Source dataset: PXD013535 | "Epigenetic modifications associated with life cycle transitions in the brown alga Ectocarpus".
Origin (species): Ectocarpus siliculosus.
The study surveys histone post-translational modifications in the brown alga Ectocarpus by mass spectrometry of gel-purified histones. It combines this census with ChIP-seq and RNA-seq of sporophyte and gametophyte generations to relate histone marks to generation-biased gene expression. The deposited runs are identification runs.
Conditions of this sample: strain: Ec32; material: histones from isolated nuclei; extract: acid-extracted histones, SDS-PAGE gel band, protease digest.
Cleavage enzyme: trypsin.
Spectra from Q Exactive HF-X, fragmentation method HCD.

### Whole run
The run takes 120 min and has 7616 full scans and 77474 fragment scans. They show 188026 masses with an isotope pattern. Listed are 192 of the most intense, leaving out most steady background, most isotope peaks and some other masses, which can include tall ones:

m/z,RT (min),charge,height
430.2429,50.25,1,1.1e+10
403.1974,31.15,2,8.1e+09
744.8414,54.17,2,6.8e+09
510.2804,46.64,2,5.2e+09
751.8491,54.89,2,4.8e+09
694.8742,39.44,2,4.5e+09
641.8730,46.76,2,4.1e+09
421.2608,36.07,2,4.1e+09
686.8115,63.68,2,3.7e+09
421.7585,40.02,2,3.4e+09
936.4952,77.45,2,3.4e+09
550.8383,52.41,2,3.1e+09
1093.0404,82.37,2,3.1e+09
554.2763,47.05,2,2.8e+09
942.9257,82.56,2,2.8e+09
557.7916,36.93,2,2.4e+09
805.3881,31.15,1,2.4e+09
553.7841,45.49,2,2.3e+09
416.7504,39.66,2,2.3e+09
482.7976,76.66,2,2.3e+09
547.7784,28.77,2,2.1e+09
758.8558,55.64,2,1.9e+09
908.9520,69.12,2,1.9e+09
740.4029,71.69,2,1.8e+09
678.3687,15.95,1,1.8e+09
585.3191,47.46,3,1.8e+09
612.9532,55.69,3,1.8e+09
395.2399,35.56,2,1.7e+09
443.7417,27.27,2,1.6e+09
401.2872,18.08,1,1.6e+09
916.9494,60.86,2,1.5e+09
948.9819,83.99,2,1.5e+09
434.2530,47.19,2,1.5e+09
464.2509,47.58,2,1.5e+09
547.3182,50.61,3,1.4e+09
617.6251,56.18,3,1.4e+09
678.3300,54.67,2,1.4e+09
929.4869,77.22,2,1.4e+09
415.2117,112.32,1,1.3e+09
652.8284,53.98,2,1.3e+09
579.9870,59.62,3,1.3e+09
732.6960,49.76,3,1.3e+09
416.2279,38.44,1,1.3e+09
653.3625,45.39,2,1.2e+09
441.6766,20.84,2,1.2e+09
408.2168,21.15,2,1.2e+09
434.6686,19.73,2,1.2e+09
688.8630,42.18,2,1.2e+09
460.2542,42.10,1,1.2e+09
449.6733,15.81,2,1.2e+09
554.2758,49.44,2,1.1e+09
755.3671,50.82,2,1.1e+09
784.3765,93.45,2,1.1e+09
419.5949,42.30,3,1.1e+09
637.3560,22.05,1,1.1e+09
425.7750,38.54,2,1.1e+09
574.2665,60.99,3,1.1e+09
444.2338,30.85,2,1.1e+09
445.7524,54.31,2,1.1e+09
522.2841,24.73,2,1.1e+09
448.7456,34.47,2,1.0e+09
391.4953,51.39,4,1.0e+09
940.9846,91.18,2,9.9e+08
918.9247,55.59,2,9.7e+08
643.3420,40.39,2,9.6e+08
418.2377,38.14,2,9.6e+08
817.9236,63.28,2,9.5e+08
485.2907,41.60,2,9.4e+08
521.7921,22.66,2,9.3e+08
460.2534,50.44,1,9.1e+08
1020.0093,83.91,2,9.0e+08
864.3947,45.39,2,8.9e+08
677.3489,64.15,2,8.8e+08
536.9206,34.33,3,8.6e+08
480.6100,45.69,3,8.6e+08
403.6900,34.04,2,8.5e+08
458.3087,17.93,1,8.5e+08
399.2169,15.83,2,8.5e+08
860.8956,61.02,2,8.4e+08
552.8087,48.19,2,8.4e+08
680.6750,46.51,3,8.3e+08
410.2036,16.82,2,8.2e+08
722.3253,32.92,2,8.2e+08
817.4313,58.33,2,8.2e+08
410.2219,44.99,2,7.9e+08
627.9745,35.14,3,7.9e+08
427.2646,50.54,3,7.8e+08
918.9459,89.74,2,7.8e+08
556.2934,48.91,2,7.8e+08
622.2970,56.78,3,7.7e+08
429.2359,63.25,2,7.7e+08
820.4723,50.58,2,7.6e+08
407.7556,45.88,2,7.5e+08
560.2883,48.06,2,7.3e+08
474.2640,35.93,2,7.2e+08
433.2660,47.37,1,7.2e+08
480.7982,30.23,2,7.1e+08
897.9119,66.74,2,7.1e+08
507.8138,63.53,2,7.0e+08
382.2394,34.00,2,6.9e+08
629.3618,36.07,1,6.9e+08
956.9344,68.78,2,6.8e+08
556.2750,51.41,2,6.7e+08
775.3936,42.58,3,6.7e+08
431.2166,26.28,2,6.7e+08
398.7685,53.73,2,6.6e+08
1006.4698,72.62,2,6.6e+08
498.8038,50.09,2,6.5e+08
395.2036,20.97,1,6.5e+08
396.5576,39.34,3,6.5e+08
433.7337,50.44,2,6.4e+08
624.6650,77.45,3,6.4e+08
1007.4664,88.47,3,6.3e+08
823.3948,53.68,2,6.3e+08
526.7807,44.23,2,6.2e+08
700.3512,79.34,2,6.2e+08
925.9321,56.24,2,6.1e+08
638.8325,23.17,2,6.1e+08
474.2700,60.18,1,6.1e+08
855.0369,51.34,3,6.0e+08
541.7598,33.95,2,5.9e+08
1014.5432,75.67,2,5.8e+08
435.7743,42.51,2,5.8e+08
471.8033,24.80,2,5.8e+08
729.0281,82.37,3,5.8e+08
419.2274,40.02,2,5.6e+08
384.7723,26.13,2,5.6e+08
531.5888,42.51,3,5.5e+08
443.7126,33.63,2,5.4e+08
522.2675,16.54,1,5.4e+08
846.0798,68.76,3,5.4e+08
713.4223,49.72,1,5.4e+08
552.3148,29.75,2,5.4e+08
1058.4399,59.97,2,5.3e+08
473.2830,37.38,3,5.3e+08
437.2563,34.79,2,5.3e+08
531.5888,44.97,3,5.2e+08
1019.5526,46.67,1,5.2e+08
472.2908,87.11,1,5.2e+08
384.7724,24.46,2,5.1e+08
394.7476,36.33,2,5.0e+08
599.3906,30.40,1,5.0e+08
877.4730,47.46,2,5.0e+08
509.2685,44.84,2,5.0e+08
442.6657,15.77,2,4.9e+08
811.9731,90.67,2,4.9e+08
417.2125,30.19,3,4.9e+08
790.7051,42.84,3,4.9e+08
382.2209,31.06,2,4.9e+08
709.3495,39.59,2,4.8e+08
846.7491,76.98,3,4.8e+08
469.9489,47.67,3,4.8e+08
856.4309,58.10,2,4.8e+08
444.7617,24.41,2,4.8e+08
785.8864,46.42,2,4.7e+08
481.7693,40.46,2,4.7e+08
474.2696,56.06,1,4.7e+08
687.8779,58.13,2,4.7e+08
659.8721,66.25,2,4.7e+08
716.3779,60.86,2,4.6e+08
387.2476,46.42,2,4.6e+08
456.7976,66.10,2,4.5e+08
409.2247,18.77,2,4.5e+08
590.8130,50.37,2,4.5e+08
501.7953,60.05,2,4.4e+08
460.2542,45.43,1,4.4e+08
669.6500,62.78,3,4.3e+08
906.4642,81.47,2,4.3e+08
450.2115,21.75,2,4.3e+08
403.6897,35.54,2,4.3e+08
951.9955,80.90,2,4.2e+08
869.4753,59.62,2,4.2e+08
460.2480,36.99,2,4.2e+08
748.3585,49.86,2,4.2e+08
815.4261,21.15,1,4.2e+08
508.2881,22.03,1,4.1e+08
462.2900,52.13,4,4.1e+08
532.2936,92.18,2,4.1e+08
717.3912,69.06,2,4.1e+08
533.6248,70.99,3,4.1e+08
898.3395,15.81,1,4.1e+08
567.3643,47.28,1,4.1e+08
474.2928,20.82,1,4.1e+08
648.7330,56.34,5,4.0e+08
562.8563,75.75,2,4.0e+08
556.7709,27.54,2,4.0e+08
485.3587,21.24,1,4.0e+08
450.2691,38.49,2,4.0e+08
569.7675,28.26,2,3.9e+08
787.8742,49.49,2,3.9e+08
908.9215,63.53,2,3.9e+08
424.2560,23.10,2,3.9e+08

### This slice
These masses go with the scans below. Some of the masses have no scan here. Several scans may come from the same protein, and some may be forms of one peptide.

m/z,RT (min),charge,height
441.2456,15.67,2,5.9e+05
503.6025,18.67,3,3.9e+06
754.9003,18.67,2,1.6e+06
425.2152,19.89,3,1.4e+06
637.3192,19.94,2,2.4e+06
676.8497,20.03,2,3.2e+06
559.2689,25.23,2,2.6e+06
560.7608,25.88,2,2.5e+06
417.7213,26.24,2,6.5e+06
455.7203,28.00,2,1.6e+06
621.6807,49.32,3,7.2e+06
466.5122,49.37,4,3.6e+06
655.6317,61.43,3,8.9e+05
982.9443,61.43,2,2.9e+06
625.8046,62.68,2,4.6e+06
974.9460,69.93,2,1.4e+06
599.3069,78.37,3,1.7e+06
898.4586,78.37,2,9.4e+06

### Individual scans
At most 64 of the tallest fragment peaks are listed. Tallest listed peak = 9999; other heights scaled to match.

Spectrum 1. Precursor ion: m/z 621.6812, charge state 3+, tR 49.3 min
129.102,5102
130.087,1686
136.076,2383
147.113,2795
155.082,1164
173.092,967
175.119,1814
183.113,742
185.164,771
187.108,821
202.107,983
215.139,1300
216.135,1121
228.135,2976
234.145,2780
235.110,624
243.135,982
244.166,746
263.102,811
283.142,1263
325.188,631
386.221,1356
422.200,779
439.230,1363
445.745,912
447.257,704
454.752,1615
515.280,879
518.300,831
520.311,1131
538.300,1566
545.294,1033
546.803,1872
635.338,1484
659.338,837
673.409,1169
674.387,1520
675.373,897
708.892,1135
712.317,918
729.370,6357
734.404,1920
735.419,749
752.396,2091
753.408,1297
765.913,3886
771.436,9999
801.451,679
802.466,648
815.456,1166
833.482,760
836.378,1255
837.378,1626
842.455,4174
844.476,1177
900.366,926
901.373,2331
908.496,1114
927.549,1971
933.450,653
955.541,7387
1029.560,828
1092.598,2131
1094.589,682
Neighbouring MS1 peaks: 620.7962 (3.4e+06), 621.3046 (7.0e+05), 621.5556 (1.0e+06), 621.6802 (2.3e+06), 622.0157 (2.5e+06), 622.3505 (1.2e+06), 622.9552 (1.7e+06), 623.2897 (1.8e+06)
Peaks accounted for:
y1 147.113
y2 234.145
y4 447.257
y7 674.387
y8 771.436
y8++ 386.221
y9 908.496
y9++ 454.752
b4 515.280
b6 729.370
b7 842.455
b8 955.541
b9 1092.598
b9++ 546.803
b13++ 708.892
b14++ 765.913
b15++ 815.456
y1-H2O 129.102
y1-NH3 130.087
y2-H2O 216.135
y9-H2O++ 445.745
a8 927.549
int. PG 155.082
int. VS 187.108
int. GVA 228.135
int. PGVA 325.188
int. PGVAN 439.230
int. PGVANV 538.300
Peptide matches:
1. RQMVVDIIHPGVANVSK [99%]
Source protein: 40S ribosomal protein S24 (Esi_0002_0192, D7FQ68)

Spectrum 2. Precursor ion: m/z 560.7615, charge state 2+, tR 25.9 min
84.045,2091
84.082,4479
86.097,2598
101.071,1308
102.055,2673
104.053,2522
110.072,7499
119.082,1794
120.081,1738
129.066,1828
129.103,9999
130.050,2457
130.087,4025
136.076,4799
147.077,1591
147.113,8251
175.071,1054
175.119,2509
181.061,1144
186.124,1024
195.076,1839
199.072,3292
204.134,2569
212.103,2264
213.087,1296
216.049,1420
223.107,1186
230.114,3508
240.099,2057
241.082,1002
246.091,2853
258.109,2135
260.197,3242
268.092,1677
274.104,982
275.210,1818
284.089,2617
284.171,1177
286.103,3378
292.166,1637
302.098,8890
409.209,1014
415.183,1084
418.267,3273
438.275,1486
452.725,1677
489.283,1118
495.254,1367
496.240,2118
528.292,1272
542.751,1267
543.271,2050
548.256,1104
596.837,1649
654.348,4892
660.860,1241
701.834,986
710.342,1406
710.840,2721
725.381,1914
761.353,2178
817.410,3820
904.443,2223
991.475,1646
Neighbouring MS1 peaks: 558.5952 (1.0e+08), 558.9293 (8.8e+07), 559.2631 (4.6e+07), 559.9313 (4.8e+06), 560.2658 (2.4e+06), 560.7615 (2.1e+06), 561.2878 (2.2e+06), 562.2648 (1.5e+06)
Peaks accounted for:
y1 147.113
y2 275.210
y3 438.275
y5 654.348
y6 817.410
y6++ 409.209
y7 904.443
y7++ 452.725
y8 991.475
y8++ 496.240
b1 130.050
y1-H2O 129.103
y1-NH3 130.087
b2-H2O 199.072
b3-H2O 286.103
a1 102.055
imm. E-H2O 84.045
imm. K-NH3 84.082
imm. Y 136.076
Peptide matches:
1. [+42.0106]-SSSYSEYKK [99%]
Source protein: Uncharacterized protein (Esi_0308_0008, D7FWL1)

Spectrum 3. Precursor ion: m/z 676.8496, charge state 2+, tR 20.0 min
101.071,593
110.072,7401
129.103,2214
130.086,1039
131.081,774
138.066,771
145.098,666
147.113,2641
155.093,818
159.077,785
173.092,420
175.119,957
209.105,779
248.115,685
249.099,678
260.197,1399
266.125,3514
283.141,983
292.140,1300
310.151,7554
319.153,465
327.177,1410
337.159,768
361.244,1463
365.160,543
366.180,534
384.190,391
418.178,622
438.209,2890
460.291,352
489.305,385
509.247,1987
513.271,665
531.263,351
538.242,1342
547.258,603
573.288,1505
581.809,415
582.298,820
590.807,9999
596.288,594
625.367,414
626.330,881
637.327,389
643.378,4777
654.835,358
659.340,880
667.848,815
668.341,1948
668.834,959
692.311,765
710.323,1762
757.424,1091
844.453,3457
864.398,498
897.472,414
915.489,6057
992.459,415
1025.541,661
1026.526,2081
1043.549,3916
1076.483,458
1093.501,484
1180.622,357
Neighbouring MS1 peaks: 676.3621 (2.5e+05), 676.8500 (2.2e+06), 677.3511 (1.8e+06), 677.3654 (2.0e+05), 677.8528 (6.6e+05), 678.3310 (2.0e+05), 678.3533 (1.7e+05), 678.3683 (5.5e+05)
Peaks accounted for:
y1 147.113
y2 260.197
y3 361.244
y4 489.305
y6 643.378
y7 757.424
y8 844.453
y9 915.489
y10 1043.549
y11++ 590.807
y12++ 626.330
b2 173.092
b3 310.151
b4 438.209
b5 509.247
b7 710.323
b9 864.398
b10 992.459
b11 1093.501
b11++ 547.258
y1-H2O 129.103
y1-NH3 130.086
y6-H2O 625.367
y9-H2O 897.472
y10-H2O 1025.541
y10-NH3 1026.526
y10-H2O++ 513.271
y11-H2O++ 581.809
y11-NH3++ 582.298
b3-H2O 292.140
b7-H2O 692.311
b11-NH3 1076.483
a2 145.098
parent-H2O++ 667.848
parent-NH3++ 668.341
int. AS-CO 131.081
int. AS 159.077
int. AH 209.105
int. HQ 266.125
int. PGQ 283.141
int. AHQ 337.159
int. PGQT 384.190
imm. Q 101.071
imm. H 110.072
Peptide matches:
1. TAHQASNPGQTLK [99%]
Source protein: Uncharacterized protein (Esi_0308_0008, D7FWL1)

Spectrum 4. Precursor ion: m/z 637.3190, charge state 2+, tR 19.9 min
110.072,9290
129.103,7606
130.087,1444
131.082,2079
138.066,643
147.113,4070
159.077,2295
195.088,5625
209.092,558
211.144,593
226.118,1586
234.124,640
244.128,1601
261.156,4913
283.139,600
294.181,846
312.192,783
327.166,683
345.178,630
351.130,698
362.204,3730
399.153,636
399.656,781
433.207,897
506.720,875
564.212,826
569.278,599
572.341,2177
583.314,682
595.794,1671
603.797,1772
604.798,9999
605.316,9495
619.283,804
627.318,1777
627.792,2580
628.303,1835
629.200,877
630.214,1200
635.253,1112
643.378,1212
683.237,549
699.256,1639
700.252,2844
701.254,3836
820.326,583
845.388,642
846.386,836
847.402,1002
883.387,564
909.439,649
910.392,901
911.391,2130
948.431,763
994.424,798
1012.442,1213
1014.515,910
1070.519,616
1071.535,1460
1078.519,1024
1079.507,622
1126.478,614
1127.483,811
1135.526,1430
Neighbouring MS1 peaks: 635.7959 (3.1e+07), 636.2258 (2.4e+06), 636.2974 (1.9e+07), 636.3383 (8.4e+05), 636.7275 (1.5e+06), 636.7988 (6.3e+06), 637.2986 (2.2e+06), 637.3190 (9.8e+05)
Peaks accounted for:
y1 147.113
b5 627.318
b8 909.439
y1-H2O 129.103
y1-NH3 130.087
parent-CH4SO++ 605.316
parent-H2O++ 628.303
Peptide matches:
1. RDLQNPGQAM[+15.9949]K [90%]
Source protein: Uncharacterized protein (Esi_0308_0008, D7FWL1)
Probably co-isolated: HGGM[+15.9949]NDAPLTNK/2 at m/z 635.80, with b2 195.088, y2 261.156, y3 362.204, y5 572.341, y6 643.378, b7 699.256

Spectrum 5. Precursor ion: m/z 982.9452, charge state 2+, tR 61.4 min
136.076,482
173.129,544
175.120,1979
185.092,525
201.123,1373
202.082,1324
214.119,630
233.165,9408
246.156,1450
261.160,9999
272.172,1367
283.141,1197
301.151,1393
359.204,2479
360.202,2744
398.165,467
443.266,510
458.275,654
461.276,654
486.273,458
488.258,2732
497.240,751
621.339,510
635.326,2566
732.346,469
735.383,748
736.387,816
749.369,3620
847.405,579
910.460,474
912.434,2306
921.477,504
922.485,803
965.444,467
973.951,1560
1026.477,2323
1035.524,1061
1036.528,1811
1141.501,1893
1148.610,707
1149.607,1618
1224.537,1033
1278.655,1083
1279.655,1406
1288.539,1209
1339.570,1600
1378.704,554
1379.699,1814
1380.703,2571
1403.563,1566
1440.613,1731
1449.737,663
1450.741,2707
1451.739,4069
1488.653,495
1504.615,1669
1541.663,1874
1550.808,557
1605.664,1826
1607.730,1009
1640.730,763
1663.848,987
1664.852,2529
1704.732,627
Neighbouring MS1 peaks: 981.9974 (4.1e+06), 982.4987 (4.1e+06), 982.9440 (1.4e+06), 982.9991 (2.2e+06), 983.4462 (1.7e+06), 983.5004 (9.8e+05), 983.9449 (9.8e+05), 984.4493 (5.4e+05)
Peaks accounted for:
y1 175.120
y2 246.156
y3 360.202
y4 488.258
y5 635.326
y6 749.369
y7 912.434
y8 1026.477
y9 1141.501
y10 1288.539
y11 1403.563
y12 1504.615
y14 1704.732
b2 261.160
b4 461.276
y6-NH3 732.346
y10-CH4SO 1224.537
y11-CH4SO 1339.570
y12-CH4SO 1440.613
y13-CH4SO 1541.663
y14-CH4SO 1640.730
b4-H2O 443.266
a2 233.165
int. VT-CO 173.129
int. VT 201.123
imm. Y 136.076
Peptide matches:
1. FIVTTDM[+15.9949]DNYNFQNAR [99%]
Source protein: Polymorphic outer membrane protein (Esi_0003_0088, D7FVX3)

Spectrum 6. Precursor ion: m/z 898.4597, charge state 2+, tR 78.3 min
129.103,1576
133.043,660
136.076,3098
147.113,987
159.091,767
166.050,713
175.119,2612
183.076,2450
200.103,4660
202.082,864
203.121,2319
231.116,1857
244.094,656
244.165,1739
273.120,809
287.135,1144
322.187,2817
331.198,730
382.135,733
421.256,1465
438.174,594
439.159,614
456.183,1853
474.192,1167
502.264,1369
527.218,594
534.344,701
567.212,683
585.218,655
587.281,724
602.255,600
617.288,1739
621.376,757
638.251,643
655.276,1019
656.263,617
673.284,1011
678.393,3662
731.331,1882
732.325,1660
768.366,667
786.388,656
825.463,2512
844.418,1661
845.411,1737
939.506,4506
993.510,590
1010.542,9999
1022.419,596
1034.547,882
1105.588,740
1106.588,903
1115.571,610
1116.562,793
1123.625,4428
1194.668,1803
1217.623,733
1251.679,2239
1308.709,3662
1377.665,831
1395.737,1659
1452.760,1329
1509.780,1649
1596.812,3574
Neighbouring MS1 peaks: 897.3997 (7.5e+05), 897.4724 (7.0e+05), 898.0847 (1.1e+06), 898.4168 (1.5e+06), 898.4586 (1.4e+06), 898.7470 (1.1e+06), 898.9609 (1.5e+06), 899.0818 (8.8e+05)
Peaks accounted for:
y1 175.119
y2 322.187
y3 421.256
y4 534.344
y5 621.376
y6 678.393
y7 825.463
y8 939.506
y9 1010.542
y10 1123.625
y11 1194.668
y12 1251.679
y13 1308.709
y14 1395.737
y15 1452.760
y16 1509.780
y17 1596.812
b2 200.103
b3 287.135
b8 602.255
b9 673.284
y9-NH3 993.510
b2-NH3 183.076
b7-H2O 527.218
b9-H2O 655.276
b9-NH3 656.263
b10-H2O 768.366
int. SGG 202.082
int. QSG 273.120
Peptide matches:
1. AQSGGSGGAIANFGSLVFR [99%]
Source protein: Polymorphic outer membrane protein (Esi_0003_0088, D7FVX3)

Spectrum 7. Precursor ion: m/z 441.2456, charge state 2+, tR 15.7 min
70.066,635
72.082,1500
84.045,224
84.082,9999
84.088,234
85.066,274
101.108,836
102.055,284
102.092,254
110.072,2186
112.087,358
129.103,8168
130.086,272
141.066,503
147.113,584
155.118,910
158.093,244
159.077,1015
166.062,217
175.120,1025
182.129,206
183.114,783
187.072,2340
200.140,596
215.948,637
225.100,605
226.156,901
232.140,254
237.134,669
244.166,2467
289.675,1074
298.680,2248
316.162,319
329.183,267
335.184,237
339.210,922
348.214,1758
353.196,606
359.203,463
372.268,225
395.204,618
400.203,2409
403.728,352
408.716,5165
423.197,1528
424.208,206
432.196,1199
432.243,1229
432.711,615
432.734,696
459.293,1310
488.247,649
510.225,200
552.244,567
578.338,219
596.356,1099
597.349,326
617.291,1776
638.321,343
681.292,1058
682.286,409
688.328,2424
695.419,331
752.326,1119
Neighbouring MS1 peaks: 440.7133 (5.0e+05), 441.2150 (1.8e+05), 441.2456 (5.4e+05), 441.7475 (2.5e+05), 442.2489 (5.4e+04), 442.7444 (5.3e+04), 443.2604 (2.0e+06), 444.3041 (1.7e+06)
Peaks accounted for:
y1 147.113
y2 244.166
y3 372.268
y4 459.293
y5 596.356
y5++ 298.680
y6 695.419
y6++ 348.214
b2 187.072
b4 423.197
b5 510.225
b6 638.321
y1-H2O 129.103
y1-NH3 130.086
y2-H2O 226.156
y5-H2O 578.338
y5-H2O++ 289.675
y6-H2O++ 339.210
y7-H2O++ 403.728
a2 159.077
a4 395.204
parent-H2O++ 432.243
parent-NH3++ 432.734
int. HSK-H2O 335.184
int. HSK 353.196
imm. P 70.066
imm. V 72.082
imm. E-H2O 84.045
imm. K-NH3 84.082
imm. K 101.108
imm. E 102.055
imm. H 110.072
Peptide matches:
1. GEVHSKPK [99%]
Source protein: Uncharacterized protein (Esi_0308_0008, D7FWL1)

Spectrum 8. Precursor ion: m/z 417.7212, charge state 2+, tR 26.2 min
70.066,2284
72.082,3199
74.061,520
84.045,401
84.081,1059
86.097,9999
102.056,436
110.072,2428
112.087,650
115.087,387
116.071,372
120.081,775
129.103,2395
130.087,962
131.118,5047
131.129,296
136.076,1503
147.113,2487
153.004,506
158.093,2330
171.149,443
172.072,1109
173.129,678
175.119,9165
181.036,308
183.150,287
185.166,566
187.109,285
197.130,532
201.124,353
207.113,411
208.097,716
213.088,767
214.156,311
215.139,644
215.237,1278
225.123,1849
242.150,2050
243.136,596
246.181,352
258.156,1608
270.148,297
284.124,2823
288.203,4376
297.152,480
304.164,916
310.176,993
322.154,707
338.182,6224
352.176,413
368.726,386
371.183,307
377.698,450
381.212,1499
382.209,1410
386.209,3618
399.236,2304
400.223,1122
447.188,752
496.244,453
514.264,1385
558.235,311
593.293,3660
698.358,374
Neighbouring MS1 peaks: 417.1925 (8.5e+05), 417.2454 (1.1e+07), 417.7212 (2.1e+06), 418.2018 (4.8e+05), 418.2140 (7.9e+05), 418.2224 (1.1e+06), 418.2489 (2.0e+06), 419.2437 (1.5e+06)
Peaks accounted for:
y1 147.113
y2 310.176
y3 381.212
y4 496.244
y5 593.293
y5++ 297.152
b2 242.150
y1-H2O 129.103
y1-NH3 130.087
y6-H2O++ 352.176
b2-NH3 225.123
a2 214.156
int. PDA 284.124
int. PDAY 447.188
imm. P 70.066
imm. Q-NH3 84.045
imm. K-NH3 84.081
imm. L/I 86.097
imm. Y 136.076
Peptide matches:
1. LQPDAYK [85%]
Source protein: Uncharacterized protein (Esi_0308_0008, D7FWL1)

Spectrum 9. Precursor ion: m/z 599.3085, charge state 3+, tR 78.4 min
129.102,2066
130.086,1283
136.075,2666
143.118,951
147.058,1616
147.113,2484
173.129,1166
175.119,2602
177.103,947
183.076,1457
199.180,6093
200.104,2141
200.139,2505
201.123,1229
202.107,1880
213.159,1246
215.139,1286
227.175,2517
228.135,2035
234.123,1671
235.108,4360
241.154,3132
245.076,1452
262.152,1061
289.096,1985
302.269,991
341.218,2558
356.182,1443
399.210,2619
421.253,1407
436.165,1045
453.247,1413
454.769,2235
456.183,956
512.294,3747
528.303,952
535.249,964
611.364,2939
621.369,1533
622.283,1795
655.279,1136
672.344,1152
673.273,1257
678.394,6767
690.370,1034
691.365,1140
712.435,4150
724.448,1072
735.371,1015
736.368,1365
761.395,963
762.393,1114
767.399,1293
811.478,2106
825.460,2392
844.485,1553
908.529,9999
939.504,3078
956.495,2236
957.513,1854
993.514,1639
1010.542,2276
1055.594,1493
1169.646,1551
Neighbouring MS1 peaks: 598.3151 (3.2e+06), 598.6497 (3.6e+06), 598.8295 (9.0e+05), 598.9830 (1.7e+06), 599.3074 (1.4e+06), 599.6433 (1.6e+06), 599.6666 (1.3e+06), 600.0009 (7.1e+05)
Same neutral mass as scan 6, in a different charge state and at about the same time. The peaks in common include scan 6's b2, y1, y3, y5, y6, y7, y8 and y9.
Peaks accounted for:
y1 175.119
y3 421.253
y5 621.369
y6 678.394
y7 825.460
y8 939.504
y9 1010.542
b2 200.104
y9-NH3 993.514
b2-NH3 183.076
b9-H2O 655.279
Peptide matches:
1. AQSGGSGGAIANFGSLVFR [90%]
Source protein: Polymorphic outer membrane protein (Esi_0003_0088, D7FVX3)

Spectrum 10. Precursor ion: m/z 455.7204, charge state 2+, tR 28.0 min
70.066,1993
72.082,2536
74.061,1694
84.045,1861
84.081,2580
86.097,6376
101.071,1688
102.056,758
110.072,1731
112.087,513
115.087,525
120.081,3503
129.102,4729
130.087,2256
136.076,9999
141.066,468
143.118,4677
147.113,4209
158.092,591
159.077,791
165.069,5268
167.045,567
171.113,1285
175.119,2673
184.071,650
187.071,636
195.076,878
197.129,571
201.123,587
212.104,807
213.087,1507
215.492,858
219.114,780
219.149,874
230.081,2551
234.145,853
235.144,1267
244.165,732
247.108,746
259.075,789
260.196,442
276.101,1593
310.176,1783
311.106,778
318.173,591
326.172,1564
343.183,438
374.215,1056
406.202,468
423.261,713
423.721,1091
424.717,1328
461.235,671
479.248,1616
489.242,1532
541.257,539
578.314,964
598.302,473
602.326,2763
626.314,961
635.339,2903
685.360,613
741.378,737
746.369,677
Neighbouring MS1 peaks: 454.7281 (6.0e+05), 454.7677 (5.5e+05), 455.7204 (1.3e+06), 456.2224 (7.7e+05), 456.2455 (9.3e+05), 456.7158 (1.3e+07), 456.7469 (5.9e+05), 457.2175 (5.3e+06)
Peaks accounted for:
y1 147.113
y2 310.176
y3 423.261
y5 635.339
y5++ 318.173
b2 276.101
y1-H2O 129.102
y1-NH3 130.087
y6-NH3 746.369
b2-CH4SO 212.104
b2-NH3 259.075
parent-CH4SO++ 423.721
int. PDI 326.172
imm. P 70.066
imm. Q-NH3 84.045
imm. K-NH3 84.081
imm. L/I 86.097
imm. Q 101.071
imm. Y 136.076
Peptide matches:
1. M[+15.9949]QPDIYK [95%]
Source protein: Uncharacterized protein (Esi_0308_0008, D7FWL1)

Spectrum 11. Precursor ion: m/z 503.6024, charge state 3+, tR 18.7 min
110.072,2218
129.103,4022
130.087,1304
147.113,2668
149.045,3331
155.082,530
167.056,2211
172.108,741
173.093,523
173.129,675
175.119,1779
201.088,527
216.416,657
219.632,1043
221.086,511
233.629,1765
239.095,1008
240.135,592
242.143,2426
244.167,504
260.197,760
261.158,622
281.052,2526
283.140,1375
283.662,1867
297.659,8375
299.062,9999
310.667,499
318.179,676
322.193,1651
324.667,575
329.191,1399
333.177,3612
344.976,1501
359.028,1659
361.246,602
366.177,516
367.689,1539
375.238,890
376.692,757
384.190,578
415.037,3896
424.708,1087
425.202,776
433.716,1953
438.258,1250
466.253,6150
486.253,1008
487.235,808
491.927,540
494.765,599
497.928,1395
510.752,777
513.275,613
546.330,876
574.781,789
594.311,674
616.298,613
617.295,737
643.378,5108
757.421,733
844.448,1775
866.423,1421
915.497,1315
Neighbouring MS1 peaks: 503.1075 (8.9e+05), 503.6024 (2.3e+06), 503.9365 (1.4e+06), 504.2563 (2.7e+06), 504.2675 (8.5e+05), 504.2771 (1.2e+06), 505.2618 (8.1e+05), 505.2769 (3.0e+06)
Compared with scan 3, this peptide measures about 156.10 Da heavier. Recurring here: that scan's y1, y2, y3, y6, y7, y8 and y9. Moved by the same mass: scan 3's b2 to 329.191 (b3 here), b3 to 466.253 (b4 here), b4 to 594.311 (b5 here), b7 to 866.423 (b8 here).
Peaks accounted for:
y1 147.113
y2 260.197
y3 361.246
y5 546.330
y6 643.378
y6++ 322.193
y7 757.421
y8 844.448
y9 915.497
b3 329.191
b4 466.253
b4++ 233.629
b5 594.311
b5++ 297.659
b6++ 333.177
b7++ 376.692
b8 866.423
b8++ 433.716
b10++ 510.752
b11++ 574.781
y1-H2O 129.103
y1-NH3 130.087
y10-H2O++ 513.275
b6-NH3++ 324.667
b7-H2O++ 367.689
b8-H2O++ 424.708
b8-NH3++ 425.202
b12-H2O++ 616.298
a4 438.258
parent-NH3+++ 497.928
int. PG 155.082
int. TA 173.093
int. PGQ 283.140
int. PGQT 384.190
imm. H 110.072
Peptide matches:
1. RTAHQASNPGQTLK [99%]
Source protein: Uncharacterized protein (Esi_0308_0008, D7FWL1)

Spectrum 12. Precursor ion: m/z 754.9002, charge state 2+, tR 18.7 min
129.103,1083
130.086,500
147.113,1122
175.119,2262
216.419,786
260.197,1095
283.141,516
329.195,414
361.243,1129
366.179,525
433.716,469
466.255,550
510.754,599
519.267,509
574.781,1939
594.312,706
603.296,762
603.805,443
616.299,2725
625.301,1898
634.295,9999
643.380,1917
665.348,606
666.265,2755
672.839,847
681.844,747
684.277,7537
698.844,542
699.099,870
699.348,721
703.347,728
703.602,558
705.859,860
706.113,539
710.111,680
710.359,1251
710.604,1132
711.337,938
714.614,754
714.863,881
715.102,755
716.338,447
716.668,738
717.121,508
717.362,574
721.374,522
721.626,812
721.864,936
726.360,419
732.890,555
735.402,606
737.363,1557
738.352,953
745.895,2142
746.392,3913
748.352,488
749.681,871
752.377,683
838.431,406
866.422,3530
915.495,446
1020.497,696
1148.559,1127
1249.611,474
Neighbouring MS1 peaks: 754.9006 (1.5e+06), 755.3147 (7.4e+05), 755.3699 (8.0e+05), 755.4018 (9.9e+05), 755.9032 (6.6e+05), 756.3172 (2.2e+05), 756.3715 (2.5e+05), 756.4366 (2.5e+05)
The same neutral mass as scan 11, at another charge and at about the same time. Recurring here: that scan's b8++, b10++, b11++, y1, y2, y3, y6 and y9.
Peaks accounted for:
y1 147.113
y2 260.197
y3 361.243
y6 643.380
y9 915.495
b3 329.195
b4 466.255
b5 594.312
b6 665.348
b7 752.377
b8 866.422
b8++ 433.716
b10 1020.497
b10++ 510.754
b11 1148.559
b11++ 574.781
b12 1249.611
b12++ 625.301
b13++ 681.844
y1-H2O 129.103
y1-NH3 130.086
b12-H2O++ 616.299
b13-H2O++ 672.839
a8 838.431
parent-H2O++ 745.895
parent-NH3++ 746.392
int. PGQ 283.141
Peptide matches:
1. RTAHQASNPGQTLK [99%]
Source protein: Uncharacterized protein (Esi_0308_0008, D7FWL1)

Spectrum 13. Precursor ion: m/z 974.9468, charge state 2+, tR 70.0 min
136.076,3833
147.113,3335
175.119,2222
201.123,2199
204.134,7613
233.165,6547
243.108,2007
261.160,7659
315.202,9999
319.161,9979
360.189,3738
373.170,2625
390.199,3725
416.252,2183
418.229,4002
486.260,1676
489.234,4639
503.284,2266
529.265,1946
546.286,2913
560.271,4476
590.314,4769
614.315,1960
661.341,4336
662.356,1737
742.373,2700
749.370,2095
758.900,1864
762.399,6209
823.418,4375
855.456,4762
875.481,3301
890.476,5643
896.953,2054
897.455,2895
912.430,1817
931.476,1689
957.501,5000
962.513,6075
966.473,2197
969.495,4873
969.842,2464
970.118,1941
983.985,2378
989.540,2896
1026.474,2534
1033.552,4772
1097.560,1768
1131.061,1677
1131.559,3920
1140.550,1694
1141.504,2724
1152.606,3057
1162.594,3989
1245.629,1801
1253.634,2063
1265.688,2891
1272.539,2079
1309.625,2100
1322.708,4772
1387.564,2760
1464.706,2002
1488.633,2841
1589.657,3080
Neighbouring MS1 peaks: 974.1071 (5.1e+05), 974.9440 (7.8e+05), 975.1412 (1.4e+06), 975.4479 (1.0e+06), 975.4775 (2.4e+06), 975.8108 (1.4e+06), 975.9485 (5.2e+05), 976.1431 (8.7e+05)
Compared with scan 5, the neutral mass is about 16.00 Da lighter. Shared peaks include that scan's b2, y1, y6, y7, y8 and y9. Moved by the same mass: scan 5's y10 to 1272.539, y11 to 1387.564, y12 to 1488.633.
Peaks accounted for:
y1 175.119
y6 749.370
y7 912.430
y8 1026.474
y9 1141.504
y10 1272.539
y11 1387.564
y12 1488.633
y13 1589.657
b2 261.160
a2 233.165
imm. Y 136.076
Peptide matches:
1. FIVTTDMDNYNFQNAR [99%]
Source protein: Polymorphic outer membrane protein (Esi_0003_0088, D7FVX3)
Probably co-isolated: KEDLQQINQQFNQM[+15.9949]EASLTASLNEK/3 at m/z 975.14, with y1 147.113, b3 373.170, y3 390.199, y4 503.284, y5 590.314, b5 614.315, b6 742.373, y7 762.399, b7 855.456, y8 875.481, y9 962.513, b8 969.495, y10 1033.552, b9 1097.560, y11 1162.594, y12 1309.625

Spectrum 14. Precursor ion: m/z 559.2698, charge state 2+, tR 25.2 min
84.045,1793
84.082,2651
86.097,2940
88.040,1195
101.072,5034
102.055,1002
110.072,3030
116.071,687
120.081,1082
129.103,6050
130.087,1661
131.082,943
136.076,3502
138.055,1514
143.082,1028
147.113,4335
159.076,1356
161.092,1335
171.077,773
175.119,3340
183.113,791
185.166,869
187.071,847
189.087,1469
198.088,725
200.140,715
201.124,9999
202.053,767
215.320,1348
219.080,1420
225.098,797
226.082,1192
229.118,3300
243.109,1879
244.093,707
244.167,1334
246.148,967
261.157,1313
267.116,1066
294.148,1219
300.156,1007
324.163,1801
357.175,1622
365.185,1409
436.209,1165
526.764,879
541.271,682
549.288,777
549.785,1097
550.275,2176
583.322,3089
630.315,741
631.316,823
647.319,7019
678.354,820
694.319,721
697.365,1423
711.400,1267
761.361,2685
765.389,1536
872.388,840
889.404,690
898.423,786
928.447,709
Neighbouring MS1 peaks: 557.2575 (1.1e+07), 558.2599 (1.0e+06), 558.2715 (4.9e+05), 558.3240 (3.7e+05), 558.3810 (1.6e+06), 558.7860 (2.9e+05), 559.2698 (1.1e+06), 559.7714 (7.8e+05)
Peaks accounted for:
y1 147.113
y2 294.148
y3 365.185
y6 647.319
y6++ 324.163
y7 761.361
b2 229.118
b3 357.175
y1-H2O 129.103
y1-NH3 130.087
y6-CH4SO 583.322
y7-CH4SO 697.365
y8-NH3 872.388
a1 88.040
a2 201.124
imm. Q-NH3 84.045
imm. K-NH3 84.082
imm. L/I 86.097
imm. Q 101.072
Peptide matches:
1. DLQNPGQAM[+15.9949]K [99%]
Source protein: Uncharacterized protein (Esi_0308_0008, D7FWL1)

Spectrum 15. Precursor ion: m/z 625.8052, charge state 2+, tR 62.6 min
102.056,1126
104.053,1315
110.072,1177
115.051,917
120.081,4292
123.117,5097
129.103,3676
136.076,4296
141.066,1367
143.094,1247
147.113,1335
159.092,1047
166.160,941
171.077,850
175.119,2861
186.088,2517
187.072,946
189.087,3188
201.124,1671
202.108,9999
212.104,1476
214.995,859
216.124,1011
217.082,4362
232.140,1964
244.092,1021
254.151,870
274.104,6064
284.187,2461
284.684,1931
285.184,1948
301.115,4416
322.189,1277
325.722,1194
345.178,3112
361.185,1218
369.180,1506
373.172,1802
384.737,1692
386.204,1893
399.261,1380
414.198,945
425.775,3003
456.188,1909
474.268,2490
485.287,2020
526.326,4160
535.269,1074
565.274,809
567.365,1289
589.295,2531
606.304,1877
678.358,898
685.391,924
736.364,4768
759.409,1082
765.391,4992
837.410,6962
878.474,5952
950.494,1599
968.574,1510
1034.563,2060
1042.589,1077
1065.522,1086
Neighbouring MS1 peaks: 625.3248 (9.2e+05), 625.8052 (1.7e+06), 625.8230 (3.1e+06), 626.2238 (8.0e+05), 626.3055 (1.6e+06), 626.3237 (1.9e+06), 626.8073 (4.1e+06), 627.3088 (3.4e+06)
Peaks accounted for:
y1 175.119
y2 232.140
y3 361.185
y4 474.268
y5 589.295
y6 736.364
y7 837.410
y8 950.494
y9 1065.522
b2 115.051
b3 186.088
b4 301.115
b5 414.198
a5 386.204
int. GAD 244.092
imm. E 102.056
imm. F 120.081
Peptide matches:
1. GGADLTFDIEGR [99%]
Source protein: Polymorphic outer membrane protein (Esi_0003_0088, D7FVX3)

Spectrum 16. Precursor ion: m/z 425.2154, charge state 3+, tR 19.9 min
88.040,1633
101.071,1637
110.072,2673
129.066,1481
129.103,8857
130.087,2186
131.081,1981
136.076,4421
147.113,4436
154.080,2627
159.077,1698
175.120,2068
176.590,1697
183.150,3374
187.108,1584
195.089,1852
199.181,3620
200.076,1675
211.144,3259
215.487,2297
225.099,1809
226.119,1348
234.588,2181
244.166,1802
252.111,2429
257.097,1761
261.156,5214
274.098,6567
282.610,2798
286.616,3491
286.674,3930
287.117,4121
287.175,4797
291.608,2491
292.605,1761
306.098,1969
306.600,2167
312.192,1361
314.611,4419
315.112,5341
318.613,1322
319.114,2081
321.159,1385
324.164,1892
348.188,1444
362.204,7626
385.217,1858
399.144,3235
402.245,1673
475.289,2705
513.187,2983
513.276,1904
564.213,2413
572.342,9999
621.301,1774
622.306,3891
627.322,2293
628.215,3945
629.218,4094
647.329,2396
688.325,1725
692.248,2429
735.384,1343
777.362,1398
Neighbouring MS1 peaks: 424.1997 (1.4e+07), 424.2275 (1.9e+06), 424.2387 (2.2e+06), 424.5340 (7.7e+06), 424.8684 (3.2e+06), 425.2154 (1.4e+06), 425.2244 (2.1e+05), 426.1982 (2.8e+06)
Compared with scan 14, the neutral mass is about 156.10 Da heavier. The peaks in common include scan 14's y1, y6 and y6++. Shifted by that mass: that scan's b2 to 385.217 (b3 here), b3 to 513.276 (b4 here).
Peaks accounted for:
y1 147.113
y6 647.329
y6++ 324.164
b3 385.217
b4 513.276
b5 627.322
y1-H2O 129.103
y1-NH3 130.087
imm. D 88.040
imm. Q 101.071
Peptide matches:
1. RDLQNPGQAM[+15.9949]K [90%]
Source protein: Uncharacterized protein (Esi_0308_0008, D7FWL1)
Probably co-isolated: HGGM[+15.9949]NDAPLTNK/3 at m/z 424.20, with b2 195.089, b3 252.111, y2 261.156, y3 362.204, b4 399.144, y4 475.289, b5 513.187, y5 572.342, b6 628.215

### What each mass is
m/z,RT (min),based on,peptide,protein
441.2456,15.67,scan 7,GEVHSKPK,Uncharacterized protein (D7FWL1)
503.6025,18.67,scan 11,RTAHQASNPGQTLK,Uncharacterized protein (D7FWL1)
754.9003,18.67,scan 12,RTAHQASNPGQTLK,Uncharacterized protein (D7FWL1)
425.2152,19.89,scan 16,RDLQNPGQAM[+15.9949]K,Uncharacterized protein (D7FWL1)
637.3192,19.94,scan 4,RDLQNPGQAM[+15.9949]K,Uncharacterized protein (D7FWL1)
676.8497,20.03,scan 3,TAHQASNPGQTLK,Uncharacterized protein (D7FWL1)
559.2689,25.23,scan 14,DLQNPGQAM[+15.9949]K,Uncharacterized protein (D7FWL1)
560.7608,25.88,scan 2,[+42.0106]-SSSYSEYKK,Uncharacterized protein (D7FWL1)
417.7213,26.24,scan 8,LQPDAYK,Uncharacterized protein (D7FWL1)
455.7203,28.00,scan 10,M[+15.9949]QPDIYK,Uncharacterized protein (D7FWL1)
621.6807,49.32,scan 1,RQMVVDIIHPGVANVSK,40S ribosomal protein S24 (D7FQ68)
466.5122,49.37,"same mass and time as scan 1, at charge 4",RQMVVDIIHPGVANVSK,40S ribosomal protein S24 (D7FQ68)
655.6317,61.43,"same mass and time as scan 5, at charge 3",FIVTTDM[+15.9949]DNYNFQNAR,Polymorphic outer membrane protein (D7FVX3)
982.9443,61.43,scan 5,FIVTTDM[+15.9949]DNYNFQNAR,Polymorphic outer membrane protein (D7FVX3)
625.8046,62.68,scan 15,GGADLTFDIEGR,Polymorphic outer membrane protein (D7FVX3)
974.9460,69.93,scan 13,FIVTTDMDNYNFQNAR,Polymorphic outer membrane protein (D7FVX3)
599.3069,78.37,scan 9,AQSGGSGGAIANFGSLVFR,Polymorphic outer membrane protein (D7FVX3)
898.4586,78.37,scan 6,AQSGGSGGAIANFGSLVFR,Polymorphic outer membrane protein (D7FVX3)

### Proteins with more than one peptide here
- Scans 2, 3, 4, 7, 8, 10, 11, 12, 14 and 16: 8 peptides of Uncharacterized protein (Esi_0308_0008, D7FWL1). These scans cover residues 2-10, 23-33, 36-42, 46-59, 62-68 and 86-93 of its 151 residues.
- Scans 5, 6, 9, 13 and 15: 3 peptides of Polymorphic outer membrane protein (Esi_0003_0088, D7FVX3). These scans cover residues 85-100, 105-116 and 218-236 of its 346 residues.